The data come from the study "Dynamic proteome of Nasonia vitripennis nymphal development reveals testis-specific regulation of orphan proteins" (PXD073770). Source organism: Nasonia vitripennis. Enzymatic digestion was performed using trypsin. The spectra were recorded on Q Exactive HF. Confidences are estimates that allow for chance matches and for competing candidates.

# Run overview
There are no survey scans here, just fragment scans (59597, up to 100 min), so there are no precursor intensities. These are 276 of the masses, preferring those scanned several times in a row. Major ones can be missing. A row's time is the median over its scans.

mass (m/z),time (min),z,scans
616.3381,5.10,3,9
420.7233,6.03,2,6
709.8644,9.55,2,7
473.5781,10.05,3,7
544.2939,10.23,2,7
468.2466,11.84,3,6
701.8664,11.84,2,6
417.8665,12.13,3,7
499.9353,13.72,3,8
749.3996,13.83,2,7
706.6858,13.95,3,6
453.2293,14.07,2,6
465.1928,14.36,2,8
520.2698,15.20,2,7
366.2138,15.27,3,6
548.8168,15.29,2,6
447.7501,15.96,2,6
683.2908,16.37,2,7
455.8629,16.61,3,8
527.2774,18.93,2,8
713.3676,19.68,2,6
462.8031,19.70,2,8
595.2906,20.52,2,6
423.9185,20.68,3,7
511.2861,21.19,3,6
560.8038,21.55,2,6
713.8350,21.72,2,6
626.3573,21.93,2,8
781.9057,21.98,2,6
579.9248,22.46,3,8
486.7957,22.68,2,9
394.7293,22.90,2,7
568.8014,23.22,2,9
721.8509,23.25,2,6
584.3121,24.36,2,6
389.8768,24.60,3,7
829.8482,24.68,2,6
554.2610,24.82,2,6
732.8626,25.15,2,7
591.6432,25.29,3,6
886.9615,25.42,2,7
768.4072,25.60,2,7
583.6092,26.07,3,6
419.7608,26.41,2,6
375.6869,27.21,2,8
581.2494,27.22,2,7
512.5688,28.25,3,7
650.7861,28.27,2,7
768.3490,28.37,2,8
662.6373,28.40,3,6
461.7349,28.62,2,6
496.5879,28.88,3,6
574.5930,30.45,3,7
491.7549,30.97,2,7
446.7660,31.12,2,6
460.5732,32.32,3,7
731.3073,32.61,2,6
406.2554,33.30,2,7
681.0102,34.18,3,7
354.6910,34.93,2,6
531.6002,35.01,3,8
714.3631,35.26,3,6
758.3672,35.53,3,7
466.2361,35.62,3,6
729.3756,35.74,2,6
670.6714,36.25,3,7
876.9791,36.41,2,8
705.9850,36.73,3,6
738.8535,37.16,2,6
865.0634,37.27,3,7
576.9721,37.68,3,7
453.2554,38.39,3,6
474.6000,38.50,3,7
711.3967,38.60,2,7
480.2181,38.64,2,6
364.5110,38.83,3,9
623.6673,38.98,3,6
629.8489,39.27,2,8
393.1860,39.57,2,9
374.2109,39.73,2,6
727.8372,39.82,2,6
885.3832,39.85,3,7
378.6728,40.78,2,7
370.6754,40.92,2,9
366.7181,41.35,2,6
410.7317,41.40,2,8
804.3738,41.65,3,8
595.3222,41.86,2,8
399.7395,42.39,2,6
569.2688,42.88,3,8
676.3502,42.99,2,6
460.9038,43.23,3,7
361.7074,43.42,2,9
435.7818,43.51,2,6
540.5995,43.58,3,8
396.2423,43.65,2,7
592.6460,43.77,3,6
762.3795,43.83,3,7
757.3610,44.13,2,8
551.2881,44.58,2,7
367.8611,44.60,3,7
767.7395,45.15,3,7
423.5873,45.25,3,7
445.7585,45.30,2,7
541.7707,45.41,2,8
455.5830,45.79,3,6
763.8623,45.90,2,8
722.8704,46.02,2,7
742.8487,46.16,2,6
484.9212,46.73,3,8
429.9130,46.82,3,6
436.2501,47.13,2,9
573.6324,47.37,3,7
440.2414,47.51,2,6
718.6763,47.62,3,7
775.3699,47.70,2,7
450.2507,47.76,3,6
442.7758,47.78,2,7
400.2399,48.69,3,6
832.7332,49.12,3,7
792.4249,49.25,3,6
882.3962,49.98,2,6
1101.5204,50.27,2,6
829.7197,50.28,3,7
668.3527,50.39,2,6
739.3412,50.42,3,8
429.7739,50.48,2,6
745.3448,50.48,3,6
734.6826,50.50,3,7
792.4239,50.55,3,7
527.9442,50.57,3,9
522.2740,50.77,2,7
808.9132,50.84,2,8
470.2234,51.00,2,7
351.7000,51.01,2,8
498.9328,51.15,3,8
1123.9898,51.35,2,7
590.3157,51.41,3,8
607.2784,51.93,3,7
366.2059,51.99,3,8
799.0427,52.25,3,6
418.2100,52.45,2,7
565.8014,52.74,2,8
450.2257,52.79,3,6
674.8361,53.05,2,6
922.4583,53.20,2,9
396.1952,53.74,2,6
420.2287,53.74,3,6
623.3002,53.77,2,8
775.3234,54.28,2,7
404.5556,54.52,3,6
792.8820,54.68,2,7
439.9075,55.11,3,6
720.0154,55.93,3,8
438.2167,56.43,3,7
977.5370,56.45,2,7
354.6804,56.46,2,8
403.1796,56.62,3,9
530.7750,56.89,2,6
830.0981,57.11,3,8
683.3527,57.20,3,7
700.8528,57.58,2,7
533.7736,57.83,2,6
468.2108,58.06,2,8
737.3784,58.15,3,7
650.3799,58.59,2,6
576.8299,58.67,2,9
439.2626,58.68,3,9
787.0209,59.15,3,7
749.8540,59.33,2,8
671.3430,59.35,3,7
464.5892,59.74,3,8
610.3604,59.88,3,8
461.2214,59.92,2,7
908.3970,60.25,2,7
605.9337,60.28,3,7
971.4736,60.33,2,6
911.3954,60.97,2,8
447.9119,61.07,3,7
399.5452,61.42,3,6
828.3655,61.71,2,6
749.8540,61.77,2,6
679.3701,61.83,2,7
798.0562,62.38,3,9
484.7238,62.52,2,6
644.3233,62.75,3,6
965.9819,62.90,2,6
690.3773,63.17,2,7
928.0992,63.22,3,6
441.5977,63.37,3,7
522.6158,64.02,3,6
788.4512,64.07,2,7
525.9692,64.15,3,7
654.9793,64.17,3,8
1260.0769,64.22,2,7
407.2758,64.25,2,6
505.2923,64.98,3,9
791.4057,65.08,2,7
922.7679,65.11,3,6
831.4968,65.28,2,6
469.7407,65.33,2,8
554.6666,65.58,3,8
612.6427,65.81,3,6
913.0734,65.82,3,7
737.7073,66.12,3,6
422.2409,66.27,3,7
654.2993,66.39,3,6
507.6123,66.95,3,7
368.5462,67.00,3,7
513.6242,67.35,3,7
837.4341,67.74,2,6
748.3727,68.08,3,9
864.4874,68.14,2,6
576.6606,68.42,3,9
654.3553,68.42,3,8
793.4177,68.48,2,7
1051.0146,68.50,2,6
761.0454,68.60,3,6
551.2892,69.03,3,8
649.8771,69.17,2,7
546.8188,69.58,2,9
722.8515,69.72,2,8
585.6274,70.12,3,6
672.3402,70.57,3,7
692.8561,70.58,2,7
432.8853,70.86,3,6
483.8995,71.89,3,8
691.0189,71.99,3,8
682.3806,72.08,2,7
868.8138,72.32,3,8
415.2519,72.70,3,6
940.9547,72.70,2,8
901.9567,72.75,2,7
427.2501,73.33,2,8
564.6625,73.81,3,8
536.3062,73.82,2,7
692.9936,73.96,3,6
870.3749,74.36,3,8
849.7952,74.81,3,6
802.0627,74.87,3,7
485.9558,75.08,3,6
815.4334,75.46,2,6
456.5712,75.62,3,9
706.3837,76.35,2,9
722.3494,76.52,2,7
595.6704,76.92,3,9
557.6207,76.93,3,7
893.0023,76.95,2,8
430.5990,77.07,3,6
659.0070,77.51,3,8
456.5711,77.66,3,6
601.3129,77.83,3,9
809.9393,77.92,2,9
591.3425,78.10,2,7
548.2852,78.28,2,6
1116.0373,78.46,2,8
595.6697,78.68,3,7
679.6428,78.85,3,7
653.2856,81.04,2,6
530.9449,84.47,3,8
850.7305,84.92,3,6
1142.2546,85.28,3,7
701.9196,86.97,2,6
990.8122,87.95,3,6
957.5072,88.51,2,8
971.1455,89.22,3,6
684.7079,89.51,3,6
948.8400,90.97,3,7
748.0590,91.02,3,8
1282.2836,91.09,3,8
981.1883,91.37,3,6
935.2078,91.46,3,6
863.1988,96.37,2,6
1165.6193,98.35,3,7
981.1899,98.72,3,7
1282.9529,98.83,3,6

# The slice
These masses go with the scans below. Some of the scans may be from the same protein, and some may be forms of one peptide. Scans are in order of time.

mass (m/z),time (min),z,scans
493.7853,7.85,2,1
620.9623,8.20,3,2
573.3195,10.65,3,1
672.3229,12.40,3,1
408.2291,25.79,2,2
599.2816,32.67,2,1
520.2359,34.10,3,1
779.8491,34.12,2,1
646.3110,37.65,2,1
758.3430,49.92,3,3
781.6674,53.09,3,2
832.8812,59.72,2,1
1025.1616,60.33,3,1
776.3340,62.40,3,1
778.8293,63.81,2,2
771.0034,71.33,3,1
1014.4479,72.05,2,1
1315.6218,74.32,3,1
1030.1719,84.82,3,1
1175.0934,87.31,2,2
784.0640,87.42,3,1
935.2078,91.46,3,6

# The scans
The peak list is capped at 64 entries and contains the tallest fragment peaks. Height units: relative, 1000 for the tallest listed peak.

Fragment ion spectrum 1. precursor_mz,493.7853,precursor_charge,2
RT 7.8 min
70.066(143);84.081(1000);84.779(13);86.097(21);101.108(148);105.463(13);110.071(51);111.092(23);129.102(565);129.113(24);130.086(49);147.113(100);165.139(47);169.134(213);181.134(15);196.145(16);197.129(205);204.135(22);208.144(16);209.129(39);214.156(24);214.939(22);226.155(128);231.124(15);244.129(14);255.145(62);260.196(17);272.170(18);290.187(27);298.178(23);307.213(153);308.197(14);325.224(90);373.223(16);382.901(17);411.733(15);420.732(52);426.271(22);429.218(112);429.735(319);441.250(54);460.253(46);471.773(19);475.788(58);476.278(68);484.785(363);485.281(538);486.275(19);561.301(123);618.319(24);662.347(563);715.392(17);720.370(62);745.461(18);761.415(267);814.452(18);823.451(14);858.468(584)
Peak labels:
272.170 → y(2)
373.223 → y(3)
460.253 → y(4)
561.301 → y(5)
662.347 → y(6)
761.415 → y(7)
858.468 → y(8)
429.735 → y(8)^2
226.155 → b(2)
325.224 → b(3)
426.271 → b(4)
715.392 → b(7)
255.145 → y(2)-NH3
420.732 → y(8)-H2O^2
208.144 → b(2)-H2O
209.129 → b(2)-NH3
307.213 → b(3)-H2O
308.197 → b(3)-NH3
101.108 → a(1)
484.785 → prec-H2O^2
169.134 → int(PV-CO)
197.129 → int(PV)
298.178 → int(PVT)
70.066 → immonium P
84.081 → immonium K-NH3
129.113 → immonium R
Peptide call: KPVTTSTPR
Probability correct: 0.99
Runners-up: -
From: PPM-type phosphatase domain-containing protein (A0A7M7G8C3)

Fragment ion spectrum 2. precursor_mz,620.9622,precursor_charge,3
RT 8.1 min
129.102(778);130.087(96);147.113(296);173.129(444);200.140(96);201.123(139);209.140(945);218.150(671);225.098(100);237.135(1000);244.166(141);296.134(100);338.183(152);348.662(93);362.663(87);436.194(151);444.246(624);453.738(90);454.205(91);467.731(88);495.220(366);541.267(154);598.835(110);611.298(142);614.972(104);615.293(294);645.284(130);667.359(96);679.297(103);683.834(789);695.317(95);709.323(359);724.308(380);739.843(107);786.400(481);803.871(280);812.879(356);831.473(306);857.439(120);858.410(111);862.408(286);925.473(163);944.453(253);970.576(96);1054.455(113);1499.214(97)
Peak labels:
147.113 → y(1)
218.150 → y(2)
444.246 → y(4)
683.834 → y(12)^2
812.879 → y(14)^2
862.408 → y(15)^2
237.135 → b(2)
495.220 → b(4)
679.297 → b(6)
645.284 → b(11)^2
709.323 → b(12)^2
129.102 → y(1)-H2O
130.087 → y(1)-NH3
200.140 → y(2)-H2O
201.123 → y(2)-NH3
739.843 → y(13)-NH3^2
803.871 → y(14)-H2O^2
209.140 → a(2)
338.183 → a(3)
615.293 → prec-NH3^3
225.098 → int(SH)
Peptide call: HVEEPSKEESHQPEAK
Probability correct: 0.99
Runners-up: -
From: PPM-type phosphatase domain-containing protein (A0A7M7G8C3)
Probable co-eluting peptide: ASHSAPAADSTPK [z=2] - y(2) 244.166, b(3) 296.134, b(5) 454.205, y(8) 786.400, y(9) 857.439

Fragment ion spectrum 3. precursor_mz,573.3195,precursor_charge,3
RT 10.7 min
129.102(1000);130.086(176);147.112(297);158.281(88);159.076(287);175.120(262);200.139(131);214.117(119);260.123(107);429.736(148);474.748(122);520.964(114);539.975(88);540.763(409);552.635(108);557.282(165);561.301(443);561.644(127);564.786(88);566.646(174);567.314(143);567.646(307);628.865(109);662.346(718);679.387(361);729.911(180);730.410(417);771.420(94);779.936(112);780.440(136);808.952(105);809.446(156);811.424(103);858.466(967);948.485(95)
Compared with scan 1, the neutral mass is about 731.38 Da heavier. The peaks in common include scan 1's y(5), y(6), y(8) and y(8)^2.
Peak labels:
175.120 → y(1)
561.301 → y(5)
662.346 → y(6)
858.466 → y(8)
429.736 → y(8)^2
628.865 → y(12)^2
679.387 → y(13)^2
729.911 → y(14)^2
780.440 → y(15)^2
808.952 → y(16)^2
159.076 → b(2)
260.123 → b(3)
567.314 → prec-H2O^3
567.646 → prec-NH3^3
200.139 → int(AK)
Peptide call: TGTTTAAKKPVTTSTPR
Probability correct: 0.99
Runners-up: -
From: PPM-type phosphatase domain-containing protein (A0A7M7G8C3)

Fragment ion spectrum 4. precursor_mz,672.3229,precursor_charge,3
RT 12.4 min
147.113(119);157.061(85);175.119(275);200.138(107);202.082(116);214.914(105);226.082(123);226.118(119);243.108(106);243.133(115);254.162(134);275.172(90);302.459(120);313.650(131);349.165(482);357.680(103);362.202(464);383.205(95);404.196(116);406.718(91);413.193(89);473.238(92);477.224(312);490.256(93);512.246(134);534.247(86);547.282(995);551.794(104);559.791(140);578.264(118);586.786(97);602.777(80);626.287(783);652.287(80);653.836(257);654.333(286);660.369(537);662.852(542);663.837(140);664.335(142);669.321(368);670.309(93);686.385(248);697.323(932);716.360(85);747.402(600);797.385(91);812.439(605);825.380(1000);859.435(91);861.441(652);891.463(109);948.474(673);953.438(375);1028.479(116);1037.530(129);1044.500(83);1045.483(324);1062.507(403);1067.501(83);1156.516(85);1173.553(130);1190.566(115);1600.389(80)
Peak labels:
147.113 → y(1)
275.172 → y(2)
362.202 → y(3)
490.256 → y(4)
547.282 → y(5)
660.369 → y(6)
747.402 → y(7)
861.441 → y(8)
948.474 → y(9)
1062.507 → y(10)
1190.566 → y(11)
254.162 → b(2)
383.205 → b(3)
512.246 → b(4)
626.287 → b(5)
313.650 → b(5)^2
697.323 → b(6)
349.165 → b(6)^2
825.380 → b(7)
413.193 → b(7)^2
953.438 → b(8)
477.224 → b(8)^2
1067.501 → b(9)
534.247 → b(9)^2
473.238 → y(4)-NH3
1044.500 → y(10)-H2O
1045.483 → y(10)-NH3
1173.553 → y(11)-NH3
586.786 → y(11)-H2O^2
404.196 → b(7)-H2O^2
797.385 → a(7)
202.082 → int(NS)
243.108 → int(QN)
Peptide call: RPEENAQQNSNSLGQSQK
Probability correct: 0.99
Runners-up: -
From: PPM-type phosphatase domain-containing protein (A0A7M7G8C3)

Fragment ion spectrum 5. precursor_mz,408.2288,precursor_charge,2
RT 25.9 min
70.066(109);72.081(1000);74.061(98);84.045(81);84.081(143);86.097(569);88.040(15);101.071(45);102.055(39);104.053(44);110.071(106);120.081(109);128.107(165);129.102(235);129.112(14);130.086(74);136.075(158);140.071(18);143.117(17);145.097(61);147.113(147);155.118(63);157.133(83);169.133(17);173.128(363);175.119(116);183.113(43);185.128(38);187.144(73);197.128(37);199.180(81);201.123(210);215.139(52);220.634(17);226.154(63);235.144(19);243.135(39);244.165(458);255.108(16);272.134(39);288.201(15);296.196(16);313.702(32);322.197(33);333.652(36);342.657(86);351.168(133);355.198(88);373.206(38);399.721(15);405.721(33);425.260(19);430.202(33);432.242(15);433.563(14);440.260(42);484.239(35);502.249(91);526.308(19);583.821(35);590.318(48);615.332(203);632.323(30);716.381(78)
Peak labels:
147.113 → y(1)
244.165 → y(2)
373.206 → y(3)
502.249 → y(4)
615.332 → y(5)
716.381 → y(6)
201.123 → b(2)
129.102 → y(1)-H2O
130.086 → y(1)-NH3
226.154 → y(2)-H2O
355.198 → y(3)-H2O
484.239 → y(4)-H2O
183.113 → b(2)-H2O
296.196 → b(3)-H2O
173.128 → a(2)
187.144 → int(TL-CO)
197.128 → int(TL-H2O)
215.139 → int(TL)
243.135 → int(LE)
70.066 → immonium P
72.081 → immonium V
74.061 → immonium T
84.045 → immonium E-H2O
84.081 → immonium K-NH3
86.097 → immonium L/I
102.055 → immonium E
Peptide call: VTLEEPK
Probability correct: 0.99
Runners-up: -
From: PPM-type phosphatase domain-containing protein (A0A7M7G8C3)

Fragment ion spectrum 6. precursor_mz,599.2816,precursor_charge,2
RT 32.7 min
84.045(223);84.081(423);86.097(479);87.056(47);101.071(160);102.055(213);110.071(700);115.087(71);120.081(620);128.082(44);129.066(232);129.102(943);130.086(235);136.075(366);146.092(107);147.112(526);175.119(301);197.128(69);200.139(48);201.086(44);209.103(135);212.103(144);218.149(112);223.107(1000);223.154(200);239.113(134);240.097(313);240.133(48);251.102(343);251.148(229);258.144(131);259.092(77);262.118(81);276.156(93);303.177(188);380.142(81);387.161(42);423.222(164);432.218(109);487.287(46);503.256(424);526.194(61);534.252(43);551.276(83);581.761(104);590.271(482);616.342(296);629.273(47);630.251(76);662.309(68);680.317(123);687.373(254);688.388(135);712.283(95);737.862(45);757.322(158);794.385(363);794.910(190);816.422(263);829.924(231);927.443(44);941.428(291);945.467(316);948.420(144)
Peak labels:
147.112 → y(1)
276.156 → y(2)
423.222 → y(3)
551.276 → y(4)
680.317 → y(5)
941.428 → y(7)
129.102 → y(1)-H2O
130.086 → y(1)-NH3
258.144 → y(2)-H2O
534.252 → y(4)-NH3
662.309 → y(5)-H2O
239.113 → b(2)-H2O
240.097 → b(2)-NH3
387.161 → b(3)-NH3
629.273 → b(5)-H2O
630.251 → b(5)-NH3
757.322 → b(6)-H2O
101.071 → a(1)
590.271 → prec-H2O^2
84.045 → immonium E-H2O
84.081 → immonium K-NH3
87.056 → immonium N
102.055 → immonium E
120.081 → immonium F
Peptide call: QQFNEQFEK
Probability correct: 0.99
Runners-up: -
From: PPM-type phosphatase domain-containing protein (A0A7M7G8C3)

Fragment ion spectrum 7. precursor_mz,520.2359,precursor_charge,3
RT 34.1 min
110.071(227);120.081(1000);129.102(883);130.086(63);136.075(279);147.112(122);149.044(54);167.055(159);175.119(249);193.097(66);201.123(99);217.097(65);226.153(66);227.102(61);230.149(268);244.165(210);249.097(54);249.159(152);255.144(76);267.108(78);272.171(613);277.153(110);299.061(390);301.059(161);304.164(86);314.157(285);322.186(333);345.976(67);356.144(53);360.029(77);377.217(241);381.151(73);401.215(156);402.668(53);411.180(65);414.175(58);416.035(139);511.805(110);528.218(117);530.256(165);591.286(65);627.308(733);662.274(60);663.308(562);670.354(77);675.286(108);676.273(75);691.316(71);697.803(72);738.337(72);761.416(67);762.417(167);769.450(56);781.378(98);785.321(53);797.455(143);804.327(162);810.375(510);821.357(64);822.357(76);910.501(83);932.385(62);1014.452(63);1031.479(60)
Peak labels:
175.119 → y(1)
272.171 → y(2)
401.215 → y(3)
530.256 → y(4)
627.308 → y(5)
314.157 → y(5)^2
1031.479 → y(8)
528.218 → b(4)
675.286 → b(5)
804.327 → b(6)
402.668 → b(6)^2
932.385 → b(7)
255.144 → y(2)-NH3
738.337 → y(6)-NH3
1014.452 → y(8)-NH3
697.803 → y(11)-NH3^2
356.144 → int(PEE)
381.151 → int(NEH)
414.175 → int(EHF)
110.071 → immonium H
120.081 → immonium F
Peptide call: FNEHFEQPEEPR
Probability correct: 0.99
Runners-up: -
From: PPM-type phosphatase domain-containing protein (A0A7M7G8C3)

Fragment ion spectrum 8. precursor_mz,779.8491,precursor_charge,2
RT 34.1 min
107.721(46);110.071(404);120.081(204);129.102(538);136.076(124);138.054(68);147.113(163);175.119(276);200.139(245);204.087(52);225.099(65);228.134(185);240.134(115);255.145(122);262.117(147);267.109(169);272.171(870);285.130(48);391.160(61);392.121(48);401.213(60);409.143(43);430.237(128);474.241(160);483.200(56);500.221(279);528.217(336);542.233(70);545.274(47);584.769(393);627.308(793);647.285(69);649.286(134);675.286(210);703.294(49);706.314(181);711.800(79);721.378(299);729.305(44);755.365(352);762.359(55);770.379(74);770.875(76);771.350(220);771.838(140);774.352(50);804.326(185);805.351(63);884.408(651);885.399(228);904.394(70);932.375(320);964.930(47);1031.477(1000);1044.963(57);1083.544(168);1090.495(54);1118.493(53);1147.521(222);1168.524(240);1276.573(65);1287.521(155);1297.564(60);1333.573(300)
Same neutral mass as scan 7, in a different charge state and at about the same time. Recurring here: that scan's b(4), b(5), b(6), y(1), y(2), y(3), y(5) and y(8).
Peak labels:
175.119 → y(1)
272.171 → y(2)
401.213 → y(3)
627.308 → y(5)
755.365 → y(6)
884.408 → y(7)
1031.477 → y(8)
1168.524 → y(9)
584.769 → y(9)^2
1297.564 → y(10)
649.286 → y(10)^2
706.314 → y(11)^2
262.117 → b(2)
391.160 → b(3)
528.217 → b(4)
675.286 → b(5)
804.326 → b(6)
1287.521 → b(10)
255.145 → y(2)-NH3
500.221 → a(4)
267.109 → int(EH)
542.233 → int(HFEQ)
110.071 → immonium H
120.081 → immonium F
Peptide call: FNEHFEQPEEPR
Probability correct: 0.99
Runners-up: -
From: PPM-type phosphatase domain-containing protein (A0A7M7G8C3)

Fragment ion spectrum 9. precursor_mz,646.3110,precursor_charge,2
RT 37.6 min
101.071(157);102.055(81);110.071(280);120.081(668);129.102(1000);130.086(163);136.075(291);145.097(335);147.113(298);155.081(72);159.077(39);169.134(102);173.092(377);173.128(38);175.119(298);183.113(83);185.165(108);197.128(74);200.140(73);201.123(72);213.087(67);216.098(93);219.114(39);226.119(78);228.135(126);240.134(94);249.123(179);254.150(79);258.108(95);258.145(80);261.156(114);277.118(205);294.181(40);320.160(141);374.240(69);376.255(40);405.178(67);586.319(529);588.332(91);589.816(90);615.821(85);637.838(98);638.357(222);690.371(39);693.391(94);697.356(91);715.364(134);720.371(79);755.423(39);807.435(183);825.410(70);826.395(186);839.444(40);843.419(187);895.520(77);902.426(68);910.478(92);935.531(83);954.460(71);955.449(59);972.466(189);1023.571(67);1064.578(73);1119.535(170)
Peak labels:
147.113 → y(1)
261.156 → y(2)
374.240 → y(3)
586.319 → y(5)
715.364 → y(6)
843.419 → y(7)
972.466 → y(8)
1119.535 → y(9)
173.092 → b(2)
320.160 → b(3)
129.102 → y(1)-H2O
130.086 → y(1)-NH3
697.356 → y(6)-H2O
825.410 → y(7)-H2O
826.395 → y(7)-NH3
954.460 → y(8)-H2O
155.081 → b(2)-H2O
145.097 → a(2)
200.140 → int(LN-CO)
213.087 → int(PD)
219.114 → int(AF)
228.135 → int(LN)
249.123 → int(FE-CO)
258.108 → int(EQ)
277.118 → int(FE)
405.178 → int(FEQ)
101.071 → immonium Q
102.055 → immonium E
120.081 → immonium F
Peptide call: TAFEQEPDLNK
Probability correct: 0.99
Runners-up: -
From: PPM-type phosphatase domain-containing protein (A0A7M7G8C3)

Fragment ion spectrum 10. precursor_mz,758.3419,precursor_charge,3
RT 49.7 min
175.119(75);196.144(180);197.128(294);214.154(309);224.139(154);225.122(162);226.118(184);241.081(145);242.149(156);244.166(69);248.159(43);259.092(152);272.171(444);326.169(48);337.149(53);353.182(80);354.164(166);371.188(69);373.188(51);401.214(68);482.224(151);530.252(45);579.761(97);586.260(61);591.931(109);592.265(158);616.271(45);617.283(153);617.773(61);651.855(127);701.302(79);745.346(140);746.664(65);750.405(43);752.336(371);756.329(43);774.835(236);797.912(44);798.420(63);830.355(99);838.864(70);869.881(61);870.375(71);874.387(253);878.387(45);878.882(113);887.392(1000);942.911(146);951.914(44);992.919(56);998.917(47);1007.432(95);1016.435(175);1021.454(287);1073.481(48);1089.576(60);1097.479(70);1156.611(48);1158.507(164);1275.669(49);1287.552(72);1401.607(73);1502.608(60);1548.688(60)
Peak labels:
175.119 → y(1)
272.171 → y(2)
401.214 → y(3)
530.252 → y(4)
617.283 → y(5)
745.346 → y(6)
874.387 → y(7)
1021.454 → y(8)
1158.507 → y(9)
579.761 → y(9)^2
1287.552 → y(10)
1401.607 → y(11)
701.302 → y(11)^2
774.835 → y(12)^2
838.864 → y(13)^2
887.392 → y(14)^2
951.914 → y(15)^2
1016.435 → y(16)^2
242.149 → b(2)
371.188 → b(3)
830.355 → y(13)-NH3^2
878.387 → y(14)-H2O^2
878.882 → y(14)-NH3^2
942.911 → y(15)-H2O^2
1007.432 → y(16)-H2O^2
224.139 → b(2)-H2O
225.122 → b(2)-NH3
353.182 → b(3)-H2O
354.164 → b(3)-NH3
482.224 → b(4)-H2O
1097.479 → b(9)-H2O
617.773 → b(10)-H2O^2
756.329 → b(12)-NH3^2
992.919 → b(16)-NH3^2
214.154 → a(2)
752.336 → prec-H2O^3
226.118 → int(PQ)
241.081 → int(EE-H2O)
259.092 → int(EE)
373.188 → int(PQF)
616.271 → int(PQFNE)
Peptide call: QLEEPQFNEHFEQSEEPR
Probability correct: 0.99
Runners-up: -
From: PPM-type phosphatase domain-containing protein (A0A7M7G8C3)

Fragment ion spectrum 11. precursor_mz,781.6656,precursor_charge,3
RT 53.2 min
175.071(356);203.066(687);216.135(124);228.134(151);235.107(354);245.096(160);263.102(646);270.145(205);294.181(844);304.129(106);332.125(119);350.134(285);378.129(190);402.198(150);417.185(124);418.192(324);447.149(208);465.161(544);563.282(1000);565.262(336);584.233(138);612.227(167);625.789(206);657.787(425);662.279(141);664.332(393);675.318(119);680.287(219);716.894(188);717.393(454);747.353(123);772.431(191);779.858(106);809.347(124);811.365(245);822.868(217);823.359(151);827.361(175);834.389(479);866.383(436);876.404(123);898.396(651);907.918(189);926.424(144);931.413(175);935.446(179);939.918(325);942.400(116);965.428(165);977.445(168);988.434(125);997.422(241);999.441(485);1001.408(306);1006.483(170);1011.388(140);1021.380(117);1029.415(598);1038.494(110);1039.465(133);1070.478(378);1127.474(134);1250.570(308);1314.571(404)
Peak labels:
294.181 → y(2)
563.282 → y(5)
664.332 → y(6)
811.365 → y(7)
898.396 → y(8)
999.441 → y(9)
1070.478 → y(10)
1314.571 → y(12)
657.787 → y(12)^2
822.868 → y(15)^2
866.383 → y(16)^2
939.918 → y(17)^2
997.422 → y(18)^2
203.066 → b(2)
350.134 → b(3)
465.161 → b(4)
612.227 → b(5)
1029.415 → b(9)
935.446 → y(9)-CH4SO
1006.483 → y(10)-CH4SO
1250.570 → y(12)-CH4SO
625.789 → y(12)-CH4SO^2
907.918 → y(17)-CH4SO^2
931.413 → y(17)-NH3^2
965.428 → y(18)-CH4SO^2
988.434 → y(18)-H2O^2
332.125 → b(3)-H2O
447.149 → b(4)-H2O
175.071 → a(2)
584.233 → a(5)
216.135 → int(SK)
235.107 → int(FS)
245.096 → int(PM(ox))
263.102 → int(DF)
378.129 → int(DFD)
418.192 → int(SSKD)
Peptide call: SDFDFSSKDPM(ox)ATSM(ox)TPGDFK
Probability correct: 0.99
Runners-up: -
From: PPM-type phosphatase domain-containing protein (A0A7M7G8C3)

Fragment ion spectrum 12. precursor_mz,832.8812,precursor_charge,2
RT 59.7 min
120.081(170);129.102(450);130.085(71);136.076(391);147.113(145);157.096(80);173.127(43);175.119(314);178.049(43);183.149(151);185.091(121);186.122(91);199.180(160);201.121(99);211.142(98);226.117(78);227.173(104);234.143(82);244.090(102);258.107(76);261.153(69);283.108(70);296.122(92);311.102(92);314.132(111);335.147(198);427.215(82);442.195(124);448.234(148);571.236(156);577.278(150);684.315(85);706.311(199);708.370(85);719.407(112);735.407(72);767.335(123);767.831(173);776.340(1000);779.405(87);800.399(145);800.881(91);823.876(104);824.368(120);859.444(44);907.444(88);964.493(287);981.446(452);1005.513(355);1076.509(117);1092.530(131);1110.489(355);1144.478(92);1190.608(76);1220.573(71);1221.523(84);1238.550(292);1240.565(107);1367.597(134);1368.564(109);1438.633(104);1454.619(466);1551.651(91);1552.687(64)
Peak labels:
175.119 → y(1)
335.147 → y(2)
448.234 → y(3)
577.278 → y(4)
706.311 → y(5)
981.446 → y(7)
1110.489 → y(8)
1238.550 → y(9)
1367.597 → y(10)
1454.619 → y(11)
1551.651 → y(12)
776.340 → y(12)^2
211.142 → b(2)
427.215 → b(4)
684.315 → b(6)
1221.523 → y(9)-NH3
767.335 → y(12)-H2O^2
767.831 → y(12)-NH3^2
183.149 → a(2)
823.876 → prec-H2O^2
824.368 → prec-NH3^2
157.096 → int(PS-CO)
185.091 → int(PS)
258.107 → int(EQ)
296.122 → int(PSE-H2O)
314.132 → int(PSE)
442.195 → int(PSEQ)
571.236 → int(PSEQE)
120.081 → immonium F
Peptide call: IPSEQEFQEEIC(cam)R
Probability correct: 0.99
Runners-up: -
From: PPM-type phosphatase domain-containing protein (A0A7M7G8C3)

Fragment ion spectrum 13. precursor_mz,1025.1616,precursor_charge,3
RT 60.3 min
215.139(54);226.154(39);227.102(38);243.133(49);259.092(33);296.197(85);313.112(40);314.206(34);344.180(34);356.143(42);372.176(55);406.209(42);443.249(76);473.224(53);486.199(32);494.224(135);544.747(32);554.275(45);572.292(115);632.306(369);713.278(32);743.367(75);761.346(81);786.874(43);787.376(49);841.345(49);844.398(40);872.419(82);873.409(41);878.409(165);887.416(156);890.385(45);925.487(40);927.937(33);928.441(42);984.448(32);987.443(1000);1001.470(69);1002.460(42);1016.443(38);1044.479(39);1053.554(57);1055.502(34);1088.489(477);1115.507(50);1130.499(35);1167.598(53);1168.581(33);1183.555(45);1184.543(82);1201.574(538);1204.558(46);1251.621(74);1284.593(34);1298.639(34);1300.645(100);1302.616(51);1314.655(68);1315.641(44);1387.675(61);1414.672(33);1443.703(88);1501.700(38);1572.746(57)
Peak labels:
406.209 → y(3)
632.306 → y(5)
761.346 → y(6)
890.385 → y(7)
987.443 → y(8)
494.224 → y(8)^2
1088.489 → y(9)
544.747 → y(9)^2
1201.574 → y(10)
1300.645 → y(11)
1387.675 → y(12)
1501.700 → y(13)
314.206 → b(3)
443.249 → b(4)
572.292 → b(5)
925.487 → b(8)
1053.554 → b(9)
1167.598 → b(10)
1314.655 → b(11)
1443.703 → b(12)
1572.746 → b(13)
786.874 → b(13)^2
887.416 → b(15)^2
372.176 → y(6)-H2O^2
1183.555 → y(10)-H2O
1184.543 → y(10)-NH3
1130.499 → y(19)-NH3^2
296.197 → b(3)-H2O
554.275 → b(5)-H2O
878.409 → b(15)-H2O^2
927.937 → b(16)-H2O^2
928.441 → b(16)-NH3^2
215.139 → int(TL)
226.154 → int(PK)
227.102 → int(EP)
243.133 → int(LE)
259.092 → int(EE)
344.180 → int(TLE)
356.143 → int(EEP)
473.224 → int(TLEE)
486.199 → int(PEMQ)
713.278 → int(PEEPEM)
787.376 → b(13)^2 isotope
Peptide call: VTLEEPKQQNFEENSVLTPEEPEMQK
Probability correct: 0.99
Runners-up: -
From: PPM-type phosphatase domain-containing protein (A0A7M7G8C3)

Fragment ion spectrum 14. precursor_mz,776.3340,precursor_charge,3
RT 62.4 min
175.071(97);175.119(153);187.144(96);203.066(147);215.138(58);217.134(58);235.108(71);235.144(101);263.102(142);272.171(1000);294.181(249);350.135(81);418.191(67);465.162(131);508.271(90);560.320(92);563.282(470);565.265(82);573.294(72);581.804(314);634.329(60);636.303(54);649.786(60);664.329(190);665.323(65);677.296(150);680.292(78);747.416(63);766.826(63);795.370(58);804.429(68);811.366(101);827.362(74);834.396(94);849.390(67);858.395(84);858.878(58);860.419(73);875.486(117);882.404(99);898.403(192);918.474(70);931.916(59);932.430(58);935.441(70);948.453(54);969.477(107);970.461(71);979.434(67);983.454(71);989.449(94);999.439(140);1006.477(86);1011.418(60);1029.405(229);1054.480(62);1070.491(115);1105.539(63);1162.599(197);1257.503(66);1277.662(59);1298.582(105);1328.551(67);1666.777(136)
Relative to scan 11, the neutral mass is about 15.99 Da lighter. Shared peaks include scan 11's b(9), y(2), y(5), y(6), y(7), y(8), y(9) and y(10). Shifted by that mass, divided by the ion's charge: that scan's y(12) to 1298.582, y(12)^2 to 649.786, y(16)^2 to 858.395, y(17)^2 to 931.916.
Peak labels:
294.181 → y(2)
563.282 → y(5)
664.329 → y(6)
811.366 → y(7)
898.403 → y(8)
999.439 → y(9)
1070.491 → y(10)
1298.582 → y(12)
649.786 → y(12)^2
858.395 → y(16)^2
931.916 → y(17)^2
989.449 → y(18)^2
203.066 → b(2)
350.135 → b(3)
465.162 → b(4)
1029.405 → b(9)
1257.503 → b(11)
1328.551 → b(12)
834.396 → y(8)-CH4SO
935.441 → y(9)-CH4SO
849.390 → y(16)-H2O^2
1011.418 → b(9)-H2O
175.071 → a(2)
418.191 → int(SSKD)
Peptide call: SDFDFSSKDPMATSM(ox)TPGDFK
Probability correct: 0.95
Runners-up: SDFDFSSKDPM(ox)ATSMTPGDFK (0.05)
These differ only in where the modification sits.
From: PPM-type phosphatase domain-containing protein (A0A7M7G8C3)

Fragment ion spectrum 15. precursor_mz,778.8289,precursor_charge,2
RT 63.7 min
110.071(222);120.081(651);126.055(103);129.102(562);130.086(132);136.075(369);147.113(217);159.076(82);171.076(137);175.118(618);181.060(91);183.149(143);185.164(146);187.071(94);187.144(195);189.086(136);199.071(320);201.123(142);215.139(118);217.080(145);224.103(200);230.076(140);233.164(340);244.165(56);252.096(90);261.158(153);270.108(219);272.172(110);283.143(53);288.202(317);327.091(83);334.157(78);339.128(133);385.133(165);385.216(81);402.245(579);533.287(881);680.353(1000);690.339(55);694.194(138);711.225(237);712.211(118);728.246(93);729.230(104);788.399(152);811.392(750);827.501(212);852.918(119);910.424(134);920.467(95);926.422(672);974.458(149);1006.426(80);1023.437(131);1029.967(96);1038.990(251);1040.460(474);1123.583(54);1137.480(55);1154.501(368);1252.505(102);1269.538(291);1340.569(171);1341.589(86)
Peak labels:
175.118 → y(1)
288.202 → y(2)
402.245 → y(3)
533.287 → y(4)
680.353 → y(5)
811.392 → y(6)
926.422 → y(7)
1040.460 → y(8)
1154.501 → y(9)
1269.538 → y(10)
1340.569 → y(11)
217.080 → b(2)
385.216 → y(3)-NH3
1023.437 → y(8)-NH3
1137.480 → y(9)-NH3
1252.505 → y(10)-NH3
199.071 → b(2)-H2O
270.108 → b(3)-H2O
385.133 → b(4)-H2O
728.246 → b(7)-H2O
729.230 → b(7)-NH3
189.086 → a(2)
159.076 → int(SA)
187.071 → int(AD)
230.076 → int(DN)
120.081 → immonium F
Peptide call: ESADNNDMFMNLR
Probability correct: 0.99
Runners-up: -
From: PPM-type phosphatase domain-containing protein (A0A7M7G8C3)

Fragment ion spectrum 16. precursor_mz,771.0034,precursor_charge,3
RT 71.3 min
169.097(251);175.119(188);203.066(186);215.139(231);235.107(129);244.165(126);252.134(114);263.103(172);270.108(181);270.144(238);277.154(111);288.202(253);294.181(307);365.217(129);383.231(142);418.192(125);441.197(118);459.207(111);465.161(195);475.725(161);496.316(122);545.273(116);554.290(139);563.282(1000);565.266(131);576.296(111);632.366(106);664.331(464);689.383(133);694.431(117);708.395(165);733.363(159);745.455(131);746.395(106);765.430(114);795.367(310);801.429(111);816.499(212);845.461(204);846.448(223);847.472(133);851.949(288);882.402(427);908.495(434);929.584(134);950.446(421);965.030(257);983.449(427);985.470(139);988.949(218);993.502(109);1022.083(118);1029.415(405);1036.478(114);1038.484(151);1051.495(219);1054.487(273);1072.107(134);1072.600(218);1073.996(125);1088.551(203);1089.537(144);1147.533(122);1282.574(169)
Compared with scan 14, the neutral mass is about 15.99 Da lighter. Recurring here: that scan's b(2), b(4), b(9), y(2), y(5) and y(6). Shifted by that mass: scan 14's y(7) to 795.367, y(8) to 882.402, y(9) to 983.449, y(10) to 1054.487, y(12) to 1282.574.
Peak labels:
294.181 → y(2)
563.282 → y(5)
664.331 → y(6)
795.367 → y(7)
882.402 → y(8)
983.449 → y(9)
1054.487 → y(10)
1282.574 → y(12)
203.066 → b(2)
465.161 → b(4)
1029.415 → b(9)
277.154 → y(2)-NH3
545.273 → y(5)-H2O
1036.478 → y(10)-H2O
270.108 → int(PGD)
418.192 → int(SSKD)
Peptide call: SDFDFSSKDPMATSMTPGDFK
Probability correct: 0.99
Runners-up: -
From: PPM-type phosphatase domain-containing protein (A0A7M7G8C3)

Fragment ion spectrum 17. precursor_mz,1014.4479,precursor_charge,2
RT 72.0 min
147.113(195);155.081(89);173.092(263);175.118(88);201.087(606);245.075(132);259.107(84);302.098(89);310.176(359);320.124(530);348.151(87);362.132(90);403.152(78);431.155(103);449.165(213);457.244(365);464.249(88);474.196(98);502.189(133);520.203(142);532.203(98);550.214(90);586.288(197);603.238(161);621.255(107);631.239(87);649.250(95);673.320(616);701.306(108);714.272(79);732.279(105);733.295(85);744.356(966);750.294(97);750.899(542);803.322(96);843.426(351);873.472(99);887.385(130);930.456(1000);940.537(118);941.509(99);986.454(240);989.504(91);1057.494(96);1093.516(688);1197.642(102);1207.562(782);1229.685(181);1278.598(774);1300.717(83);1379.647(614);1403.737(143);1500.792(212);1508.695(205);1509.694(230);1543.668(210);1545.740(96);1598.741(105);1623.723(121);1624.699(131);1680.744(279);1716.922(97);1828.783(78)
Peak labels:
147.113 → y(1)
310.176 → y(2)
457.244 → y(3)
586.288 → y(4)
673.320 → y(5)
744.356 → y(6)
843.426 → y(7)
930.456 → y(8)
1093.516 → y(9)
1207.562 → y(10)
1278.598 → y(11)
1379.647 → y(12)
1508.695 → y(13)
1623.723 → y(14)
1680.744 → y(15)
201.087 → b(2)
348.151 → b(3)
520.203 → b(5)
649.250 → b(6)
750.294 → b(7)
502.189 → b(5)-H2O
631.239 → b(6)-H2O
732.279 → b(7)-H2O
803.322 → b(8)-H2O
173.092 → a(2)
621.255 → a(6)
245.075 → int(DE)
302.098 → int(GDE)
320.124 → int(FGD)
449.165 → int(EFGD)
1509.694 → y(13) isotope
Peptide call: AEFGDETANYSVASEFYK
Probability correct: 0.99
Runners-up: -
From: PPM-type phosphatase domain-containing protein (A0A7M7G8C3)

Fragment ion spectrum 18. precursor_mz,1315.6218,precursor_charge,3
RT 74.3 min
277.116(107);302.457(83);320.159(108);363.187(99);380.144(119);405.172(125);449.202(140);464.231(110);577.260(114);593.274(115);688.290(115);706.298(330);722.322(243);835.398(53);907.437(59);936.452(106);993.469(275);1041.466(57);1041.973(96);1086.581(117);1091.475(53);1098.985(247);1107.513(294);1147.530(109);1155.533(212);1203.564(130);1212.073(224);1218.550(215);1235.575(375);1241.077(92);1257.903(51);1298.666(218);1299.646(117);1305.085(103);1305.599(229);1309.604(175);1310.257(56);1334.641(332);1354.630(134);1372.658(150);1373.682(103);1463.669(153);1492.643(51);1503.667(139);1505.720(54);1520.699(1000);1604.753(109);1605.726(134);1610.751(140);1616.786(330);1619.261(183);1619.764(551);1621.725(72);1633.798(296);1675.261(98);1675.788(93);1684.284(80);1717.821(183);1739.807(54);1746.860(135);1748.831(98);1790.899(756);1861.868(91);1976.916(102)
Peak labels:
363.187 → y(3)
464.231 → y(4)
593.274 → y(5)
722.322 → y(6)
835.398 → y(7)
936.452 → y(8)
993.469 → y(9)
1107.513 → y(10)
1235.575 → y(11)
1334.641 → y(12)
1463.669 → y(13)
1520.699 → y(14)
1633.798 → y(15)
1746.860 → y(16)
1861.868 → y(17)
1976.916 → y(18)
1619.261 → y(29)^2
320.159 → b(3)
449.202 → b(4)
577.260 → b(5)
706.298 → b(6)
1372.658 → b(12)
1041.466 → b(18)^2
1098.985 → b(19)^2
1155.533 → b(20)^2
1212.073 → b(21)^2
1305.085 → b(23)^2
1354.630 → b(24)^2
1675.788 → b(30)^2
1218.550 → y(11)-NH3
1503.667 → y(14)-NH3
1616.786 → y(15)-NH3
1610.751 → y(29)-NH3^2
1675.261 → y(30)-NH3^2
688.290 → b(6)-H2O
1203.564 → b(21)-NH3^2
277.116 → int(FE)
405.172 → int(FEQ)
1041.973 → b(18)^2 isotope
1619.764 → y(29)^2 isotope
Peptide call: TAFEQEPDLNKVHDLNDDDLIGEVQNGTIEETSEK via the M+2 peak
Probability correct: 0.99
Runners-up: -
From: PPM-type phosphatase domain-containing protein (A0A7M7G8C3)

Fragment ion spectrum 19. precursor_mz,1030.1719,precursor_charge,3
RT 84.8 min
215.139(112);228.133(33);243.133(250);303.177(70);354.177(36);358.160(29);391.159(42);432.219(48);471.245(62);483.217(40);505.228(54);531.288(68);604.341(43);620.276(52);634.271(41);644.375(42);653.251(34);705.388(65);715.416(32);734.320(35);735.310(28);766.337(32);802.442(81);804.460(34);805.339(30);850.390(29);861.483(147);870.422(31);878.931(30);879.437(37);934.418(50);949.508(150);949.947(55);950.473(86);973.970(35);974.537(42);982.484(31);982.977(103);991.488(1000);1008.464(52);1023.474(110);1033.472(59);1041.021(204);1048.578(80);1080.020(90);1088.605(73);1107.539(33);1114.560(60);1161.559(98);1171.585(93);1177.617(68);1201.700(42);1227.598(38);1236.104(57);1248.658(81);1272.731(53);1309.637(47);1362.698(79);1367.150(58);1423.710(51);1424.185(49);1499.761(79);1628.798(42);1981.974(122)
Peak labels:
303.177 → y(2)
432.219 → y(3)
531.288 → y(4)
644.375 → y(5)
715.416 → y(6)
802.442 → y(7)
949.508 → y(8)
1048.578 → y(9)
1177.617 → y(10)
1248.658 → y(11)
1362.698 → y(12)
1499.761 → y(13)
1628.798 → y(14)
878.931 → y(15)^2
1981.974 → y(17)
991.488 → y(17)^2
1041.021 → y(18)^2
1114.560 → y(19)^2
1171.585 → y(20)^2
1236.104 → y(21)^2
1309.637 → y(22)^2
1367.150 → y(23)^2
243.133 → b(2)
471.245 → b(4)
1008.464 → b(8)
1107.539 → b(9)
870.422 → y(15)-NH3^2
982.484 → y(17)-H2O^2
982.977 → y(17)-NH3^2
1227.598 → y(21)-NH3^2
215.139 → a(2)
354.177 → int(PQQ)
358.160 → int(ELD)
391.159 → int(FEN)
483.217 → int(PQQE)
505.228 → int(ELDF)
620.276 → int(PQQEH)
734.320 → int(PQQEHN)
879.437 → y(15)^2 isotope
Peptide call: IELDFENFVPQQEHNAEVFSAIVEQR
Probability correct: 0.99
Runners-up: -
From: PPM-type phosphatase domain-containing protein (A0A7M7G8C3)

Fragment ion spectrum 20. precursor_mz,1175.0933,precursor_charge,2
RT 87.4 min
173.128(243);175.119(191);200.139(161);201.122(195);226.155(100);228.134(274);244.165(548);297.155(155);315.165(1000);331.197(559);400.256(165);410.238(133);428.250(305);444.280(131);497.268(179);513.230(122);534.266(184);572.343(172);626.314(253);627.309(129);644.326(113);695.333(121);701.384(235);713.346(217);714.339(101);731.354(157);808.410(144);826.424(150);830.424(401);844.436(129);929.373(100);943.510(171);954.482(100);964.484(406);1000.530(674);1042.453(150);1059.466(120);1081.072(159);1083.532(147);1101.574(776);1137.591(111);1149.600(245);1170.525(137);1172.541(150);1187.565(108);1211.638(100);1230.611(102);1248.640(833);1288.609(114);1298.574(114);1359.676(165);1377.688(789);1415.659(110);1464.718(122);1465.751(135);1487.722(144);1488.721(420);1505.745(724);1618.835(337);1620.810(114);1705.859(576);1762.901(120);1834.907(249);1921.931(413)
Peak labels:
244.165 → y(2)
331.197 → y(3)
444.280 → y(4)
572.343 → y(5)
701.384 → y(6)
830.424 → y(7)
943.510 → y(8)
1000.530 → y(9)
1101.574 → y(10)
1248.640 → y(11)
1377.688 → y(12)
1505.745 → y(13)
1618.835 → y(14)
1705.859 → y(15)
1834.907 → y(16)
1921.931 → y(17)
201.122 → b(2)
315.165 → b(3)
428.250 → b(4)
644.326 → b(6)
731.354 → b(7)
844.436 → b(8)
226.155 → y(2)-H2O
1359.676 → y(12)-H2O
1487.722 → y(13)-H2O
1488.721 → y(13)-NH3
297.155 → b(3)-H2O
410.238 → b(4)-H2O
497.268 → b(5)-H2O
626.314 → b(6)-H2O
713.346 → b(7)-H2O
826.424 → b(8)-H2O
954.482 → b(9)-H2O
1083.532 → b(10)-H2O
1230.611 → b(11)-H2O
173.128 → a(2)
400.256 → a(4)
200.139 → int(IN-CO)
228.134 → int(IN)
Peptide call: SINLSESLQEFTGLEEQLSPK
Probability correct: 0.99
Runners-up: -
From: PPM-type phosphatase domain-containing protein (A0A7M7G8C3)

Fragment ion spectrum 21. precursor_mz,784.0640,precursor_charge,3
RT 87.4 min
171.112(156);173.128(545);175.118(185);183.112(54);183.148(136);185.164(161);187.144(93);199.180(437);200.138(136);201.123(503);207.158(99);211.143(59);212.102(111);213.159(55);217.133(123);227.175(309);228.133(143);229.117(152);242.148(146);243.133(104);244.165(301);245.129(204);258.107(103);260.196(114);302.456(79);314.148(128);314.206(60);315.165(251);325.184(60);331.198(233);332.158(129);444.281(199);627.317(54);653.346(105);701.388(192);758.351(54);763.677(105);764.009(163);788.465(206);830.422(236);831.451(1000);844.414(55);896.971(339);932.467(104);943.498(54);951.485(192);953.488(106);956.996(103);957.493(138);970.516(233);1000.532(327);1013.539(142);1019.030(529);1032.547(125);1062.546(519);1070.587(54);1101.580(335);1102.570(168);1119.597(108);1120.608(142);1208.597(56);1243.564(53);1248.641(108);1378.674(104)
Peak labels:
244.165 → y(2)
331.198 → y(3)
444.281 → y(4)
701.388 → y(6)
830.422 → y(7)
943.498 → y(8)
1000.532 → y(9)
1101.580 → y(10)
1248.641 → y(11)
201.123 → b(2)
315.165 → b(3)
183.112 → b(2)-H2O
173.128 → a(2)
Peptide call: SINLSESLQEFTGLEEQLSPK via the M+1 peak
Probability correct: 0.85
Runners-up: SINLSESLQ(deam)EFTGLEEQLSPK (0.10)
Deamidation and a 13C precursor both add about 1 Da.
From: PPM-type phosphatase domain-containing protein (A0A7M7G8C3)

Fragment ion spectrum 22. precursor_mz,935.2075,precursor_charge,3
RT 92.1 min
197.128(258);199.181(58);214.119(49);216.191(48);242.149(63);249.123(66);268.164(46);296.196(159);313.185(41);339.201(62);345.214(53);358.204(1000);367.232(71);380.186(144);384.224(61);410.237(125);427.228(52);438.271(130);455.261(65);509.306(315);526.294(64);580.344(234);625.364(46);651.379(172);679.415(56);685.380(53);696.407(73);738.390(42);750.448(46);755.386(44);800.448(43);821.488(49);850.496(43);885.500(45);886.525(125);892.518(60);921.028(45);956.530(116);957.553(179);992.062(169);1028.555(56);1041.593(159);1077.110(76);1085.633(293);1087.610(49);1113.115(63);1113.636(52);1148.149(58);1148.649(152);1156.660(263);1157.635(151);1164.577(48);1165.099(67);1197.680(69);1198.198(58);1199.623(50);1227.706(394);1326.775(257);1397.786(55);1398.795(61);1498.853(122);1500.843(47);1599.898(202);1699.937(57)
Peak labels:
345.214 → y(3)
886.525 → y(9)
957.553 → y(10)
1085.633 → y(12)
1156.660 → y(13)
1227.706 → y(14)
1326.775 → y(15)
1397.786 → y(16)
1498.853 → y(17)
1599.898 → y(18)
800.448 → y(18)^2
885.500 → y(20)^2
921.028 → y(21)^2
956.530 → y(22)^2
992.062 → y(23)^2
1041.593 → y(24)^2
1077.110 → y(25)^2
1148.149 → y(27)^2
1197.680 → y(28)^2
214.119 → b(3)
410.237 → b(5)
509.306 → b(6)
580.344 → b(7)
651.379 → b(8)
821.488 → b(10)
892.518 → b(11)
1087.610 → b(14)-H2O
197.128 → int(PV)
242.149 → int(VAA)
268.164 → int(APV)
296.196 → int(PVV)
313.185 → int(VAAA)
339.201 → int(AAPV)
367.232 → int(APVV)
438.271 → int(PVVAA)
1148.649 → y(27)^2 isotope
1398.795 → y(16) isotope
Peptide call: AAAPVVAAAVAAAAVTTAVAAGAAAVAATKPTK
Probability correct: 0.99
Runners-up: -
From: PPM-type phosphatase domain-containing protein (A0A7M7G8C3)

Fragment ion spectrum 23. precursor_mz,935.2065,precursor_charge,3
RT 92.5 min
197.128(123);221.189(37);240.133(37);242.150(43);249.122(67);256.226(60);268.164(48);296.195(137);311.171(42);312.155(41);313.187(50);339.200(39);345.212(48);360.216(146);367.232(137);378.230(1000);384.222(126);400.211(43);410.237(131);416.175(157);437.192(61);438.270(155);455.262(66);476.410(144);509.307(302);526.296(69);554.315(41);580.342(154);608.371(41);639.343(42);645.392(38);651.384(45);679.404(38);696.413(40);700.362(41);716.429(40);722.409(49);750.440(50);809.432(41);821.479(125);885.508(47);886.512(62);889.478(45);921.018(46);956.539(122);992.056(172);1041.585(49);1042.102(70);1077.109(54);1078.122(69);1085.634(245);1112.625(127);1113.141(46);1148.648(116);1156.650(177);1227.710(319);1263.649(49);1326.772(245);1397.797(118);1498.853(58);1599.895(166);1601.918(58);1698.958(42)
The same precursor as scan 22 and at about the same time. Shared peaks include that scan's y(17), y(18), y(20)^2, y(21)^2, y(22)^2, y(23)^2, y(24)^2 and y(25)^2.
Peak labels:
345.212 → y(3)
645.392 → y(6)
716.429 → y(7)
886.512 → y(9)
1085.634 → y(12)
1156.650 → y(13)
1227.710 → y(14)
1326.772 → y(15)
1397.797 → y(16)
1498.853 → y(17)
1599.895 → y(18)
1698.958 → y(19)
885.508 → y(20)^2
921.018 → y(21)^2
956.539 → y(22)^2
992.056 → y(23)^2
1041.585 → y(24)^2
1077.109 → y(25)^2
1112.625 → y(26)^2
311.171 → b(4)
410.237 → b(5)
509.307 → b(6)
580.342 → b(7)
651.384 → b(8)
722.409 → b(9)
821.479 → b(10)
197.128 → int(PV)
240.133 → int(AAP)
242.150 → int(VAA)
268.164 → int(APV)
296.195 → int(PVV)
313.187 → int(VAAA)
339.200 → int(AAPV)
367.232 → int(APVV)
438.270 → int(PVVAA)
Peptide call: AAAPVVAAAVAAAAVTTAVAAGAAAVAATKPTK
Probability correct: 0.98
Runners-up: -
From: PPM-type phosphatase domain-containing protein (A0A7M7G8C3)

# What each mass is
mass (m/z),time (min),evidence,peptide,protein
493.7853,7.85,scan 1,KPVTTSTPR,PPM-type phosphatase domain-containing protein (A0A7M7G8C3)
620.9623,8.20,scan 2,HVEEPSKEESHQPEAK,PPM-type phosphatase domain-containing protein (A0A7M7G8C3)
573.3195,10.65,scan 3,TGTTTAAKKPVTTSTPR,PPM-type phosphatase domain-containing protein (A0A7M7G8C3)
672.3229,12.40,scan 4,RPEENAQQNSNSLGQSQK,PPM-type phosphatase domain-containing protein (A0A7M7G8C3)
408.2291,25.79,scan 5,VTLEEPK,PPM-type phosphatase domain-containing protein (A0A7M7G8C3)
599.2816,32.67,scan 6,QQFNEQFEK,PPM-type phosphatase domain-containing protein (A0A7M7G8C3)
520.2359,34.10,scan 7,FNEHFEQPEEPR,PPM-type phosphatase domain-containing protein (A0A7M7G8C3)
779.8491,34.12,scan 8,FNEHFEQPEEPR,PPM-type phosphatase domain-containing protein (A0A7M7G8C3)
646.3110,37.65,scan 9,TAFEQEPDLNK,PPM-type phosphatase domain-containing protein (A0A7M7G8C3)
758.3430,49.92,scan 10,QLEEPQFNEHFEQSEEPR,PPM-type phosphatase domain-containing protein (A0A7M7G8C3)
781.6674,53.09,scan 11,SDFDFSSKDPM(ox)ATSM(ox)TPGDFK,PPM-type phosphatase domain-containing protein (A0A7M7G8C3)
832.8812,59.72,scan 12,IPSEQEFQEEIC(cam)R,PPM-type phosphatase domain-containing protein (A0A7M7G8C3)
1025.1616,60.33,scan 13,VTLEEPKQQNFEENSVLTPEEPEMQK,PPM-type phosphatase domain-containing protein (A0A7M7G8C3)
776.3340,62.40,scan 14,SDFDFSSKDPMATSM(ox)TPGDFK (site uncertain),PPM-type phosphatase domain-containing protein (A0A7M7G8C3)
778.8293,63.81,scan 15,ESADNNDMFMNLR,PPM-type phosphatase domain-containing protein (A0A7M7G8C3)
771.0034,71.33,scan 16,SDFDFSSKDPMATSMTPGDFK,PPM-type phosphatase domain-containing protein (A0A7M7G8C3)
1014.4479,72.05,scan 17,AEFGDETANYSVASEFYK,PPM-type phosphatase domain-containing protein (A0A7M7G8C3)
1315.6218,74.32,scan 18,TAFEQEPDLNKVHDLNDDDLIGEVQNGTIEETSEK via the M+2 peak,PPM-type phosphatase domain-containing protein (A0A7M7G8C3)
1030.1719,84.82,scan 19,IELDFENFVPQQEHNAEVFSAIVEQR,PPM-type phosphatase domain-containing protein (A0A7M7G8C3)
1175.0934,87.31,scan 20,SINLSESLQEFTGLEEQLSPK,PPM-type phosphatase domain-containing protein (A0A7M7G8C3)
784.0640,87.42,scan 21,SINLSESLQEFTGLEEQLSPK via the M+1 peak,PPM-type phosphatase domain-containing protein (A0A7M7G8C3)
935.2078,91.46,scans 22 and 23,AAAPVVAAAVAAAAVTTAVAAGAAAVAATKPTK,PPM-type phosphatase domain-containing protein (A0A7M7G8C3)

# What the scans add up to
- Scans 1, 2, 3, 4, 5, 6, 7, 8, 9, 10, 11, 12, 13, 14, 15, 16, 17, 18, 19, 20, 21, 22 and 23: 18 peptides of PPM-type phosphatase domain-containing protein (A0A7M7G8C3). These scans cover residues 575-592, 725-754, 879-903, 979-991, 1049-1066, 1082-1137, 1152-1190, 1265-1290, 1401-1421, 1480-1512 and 1548-1564 of its 1906 residues.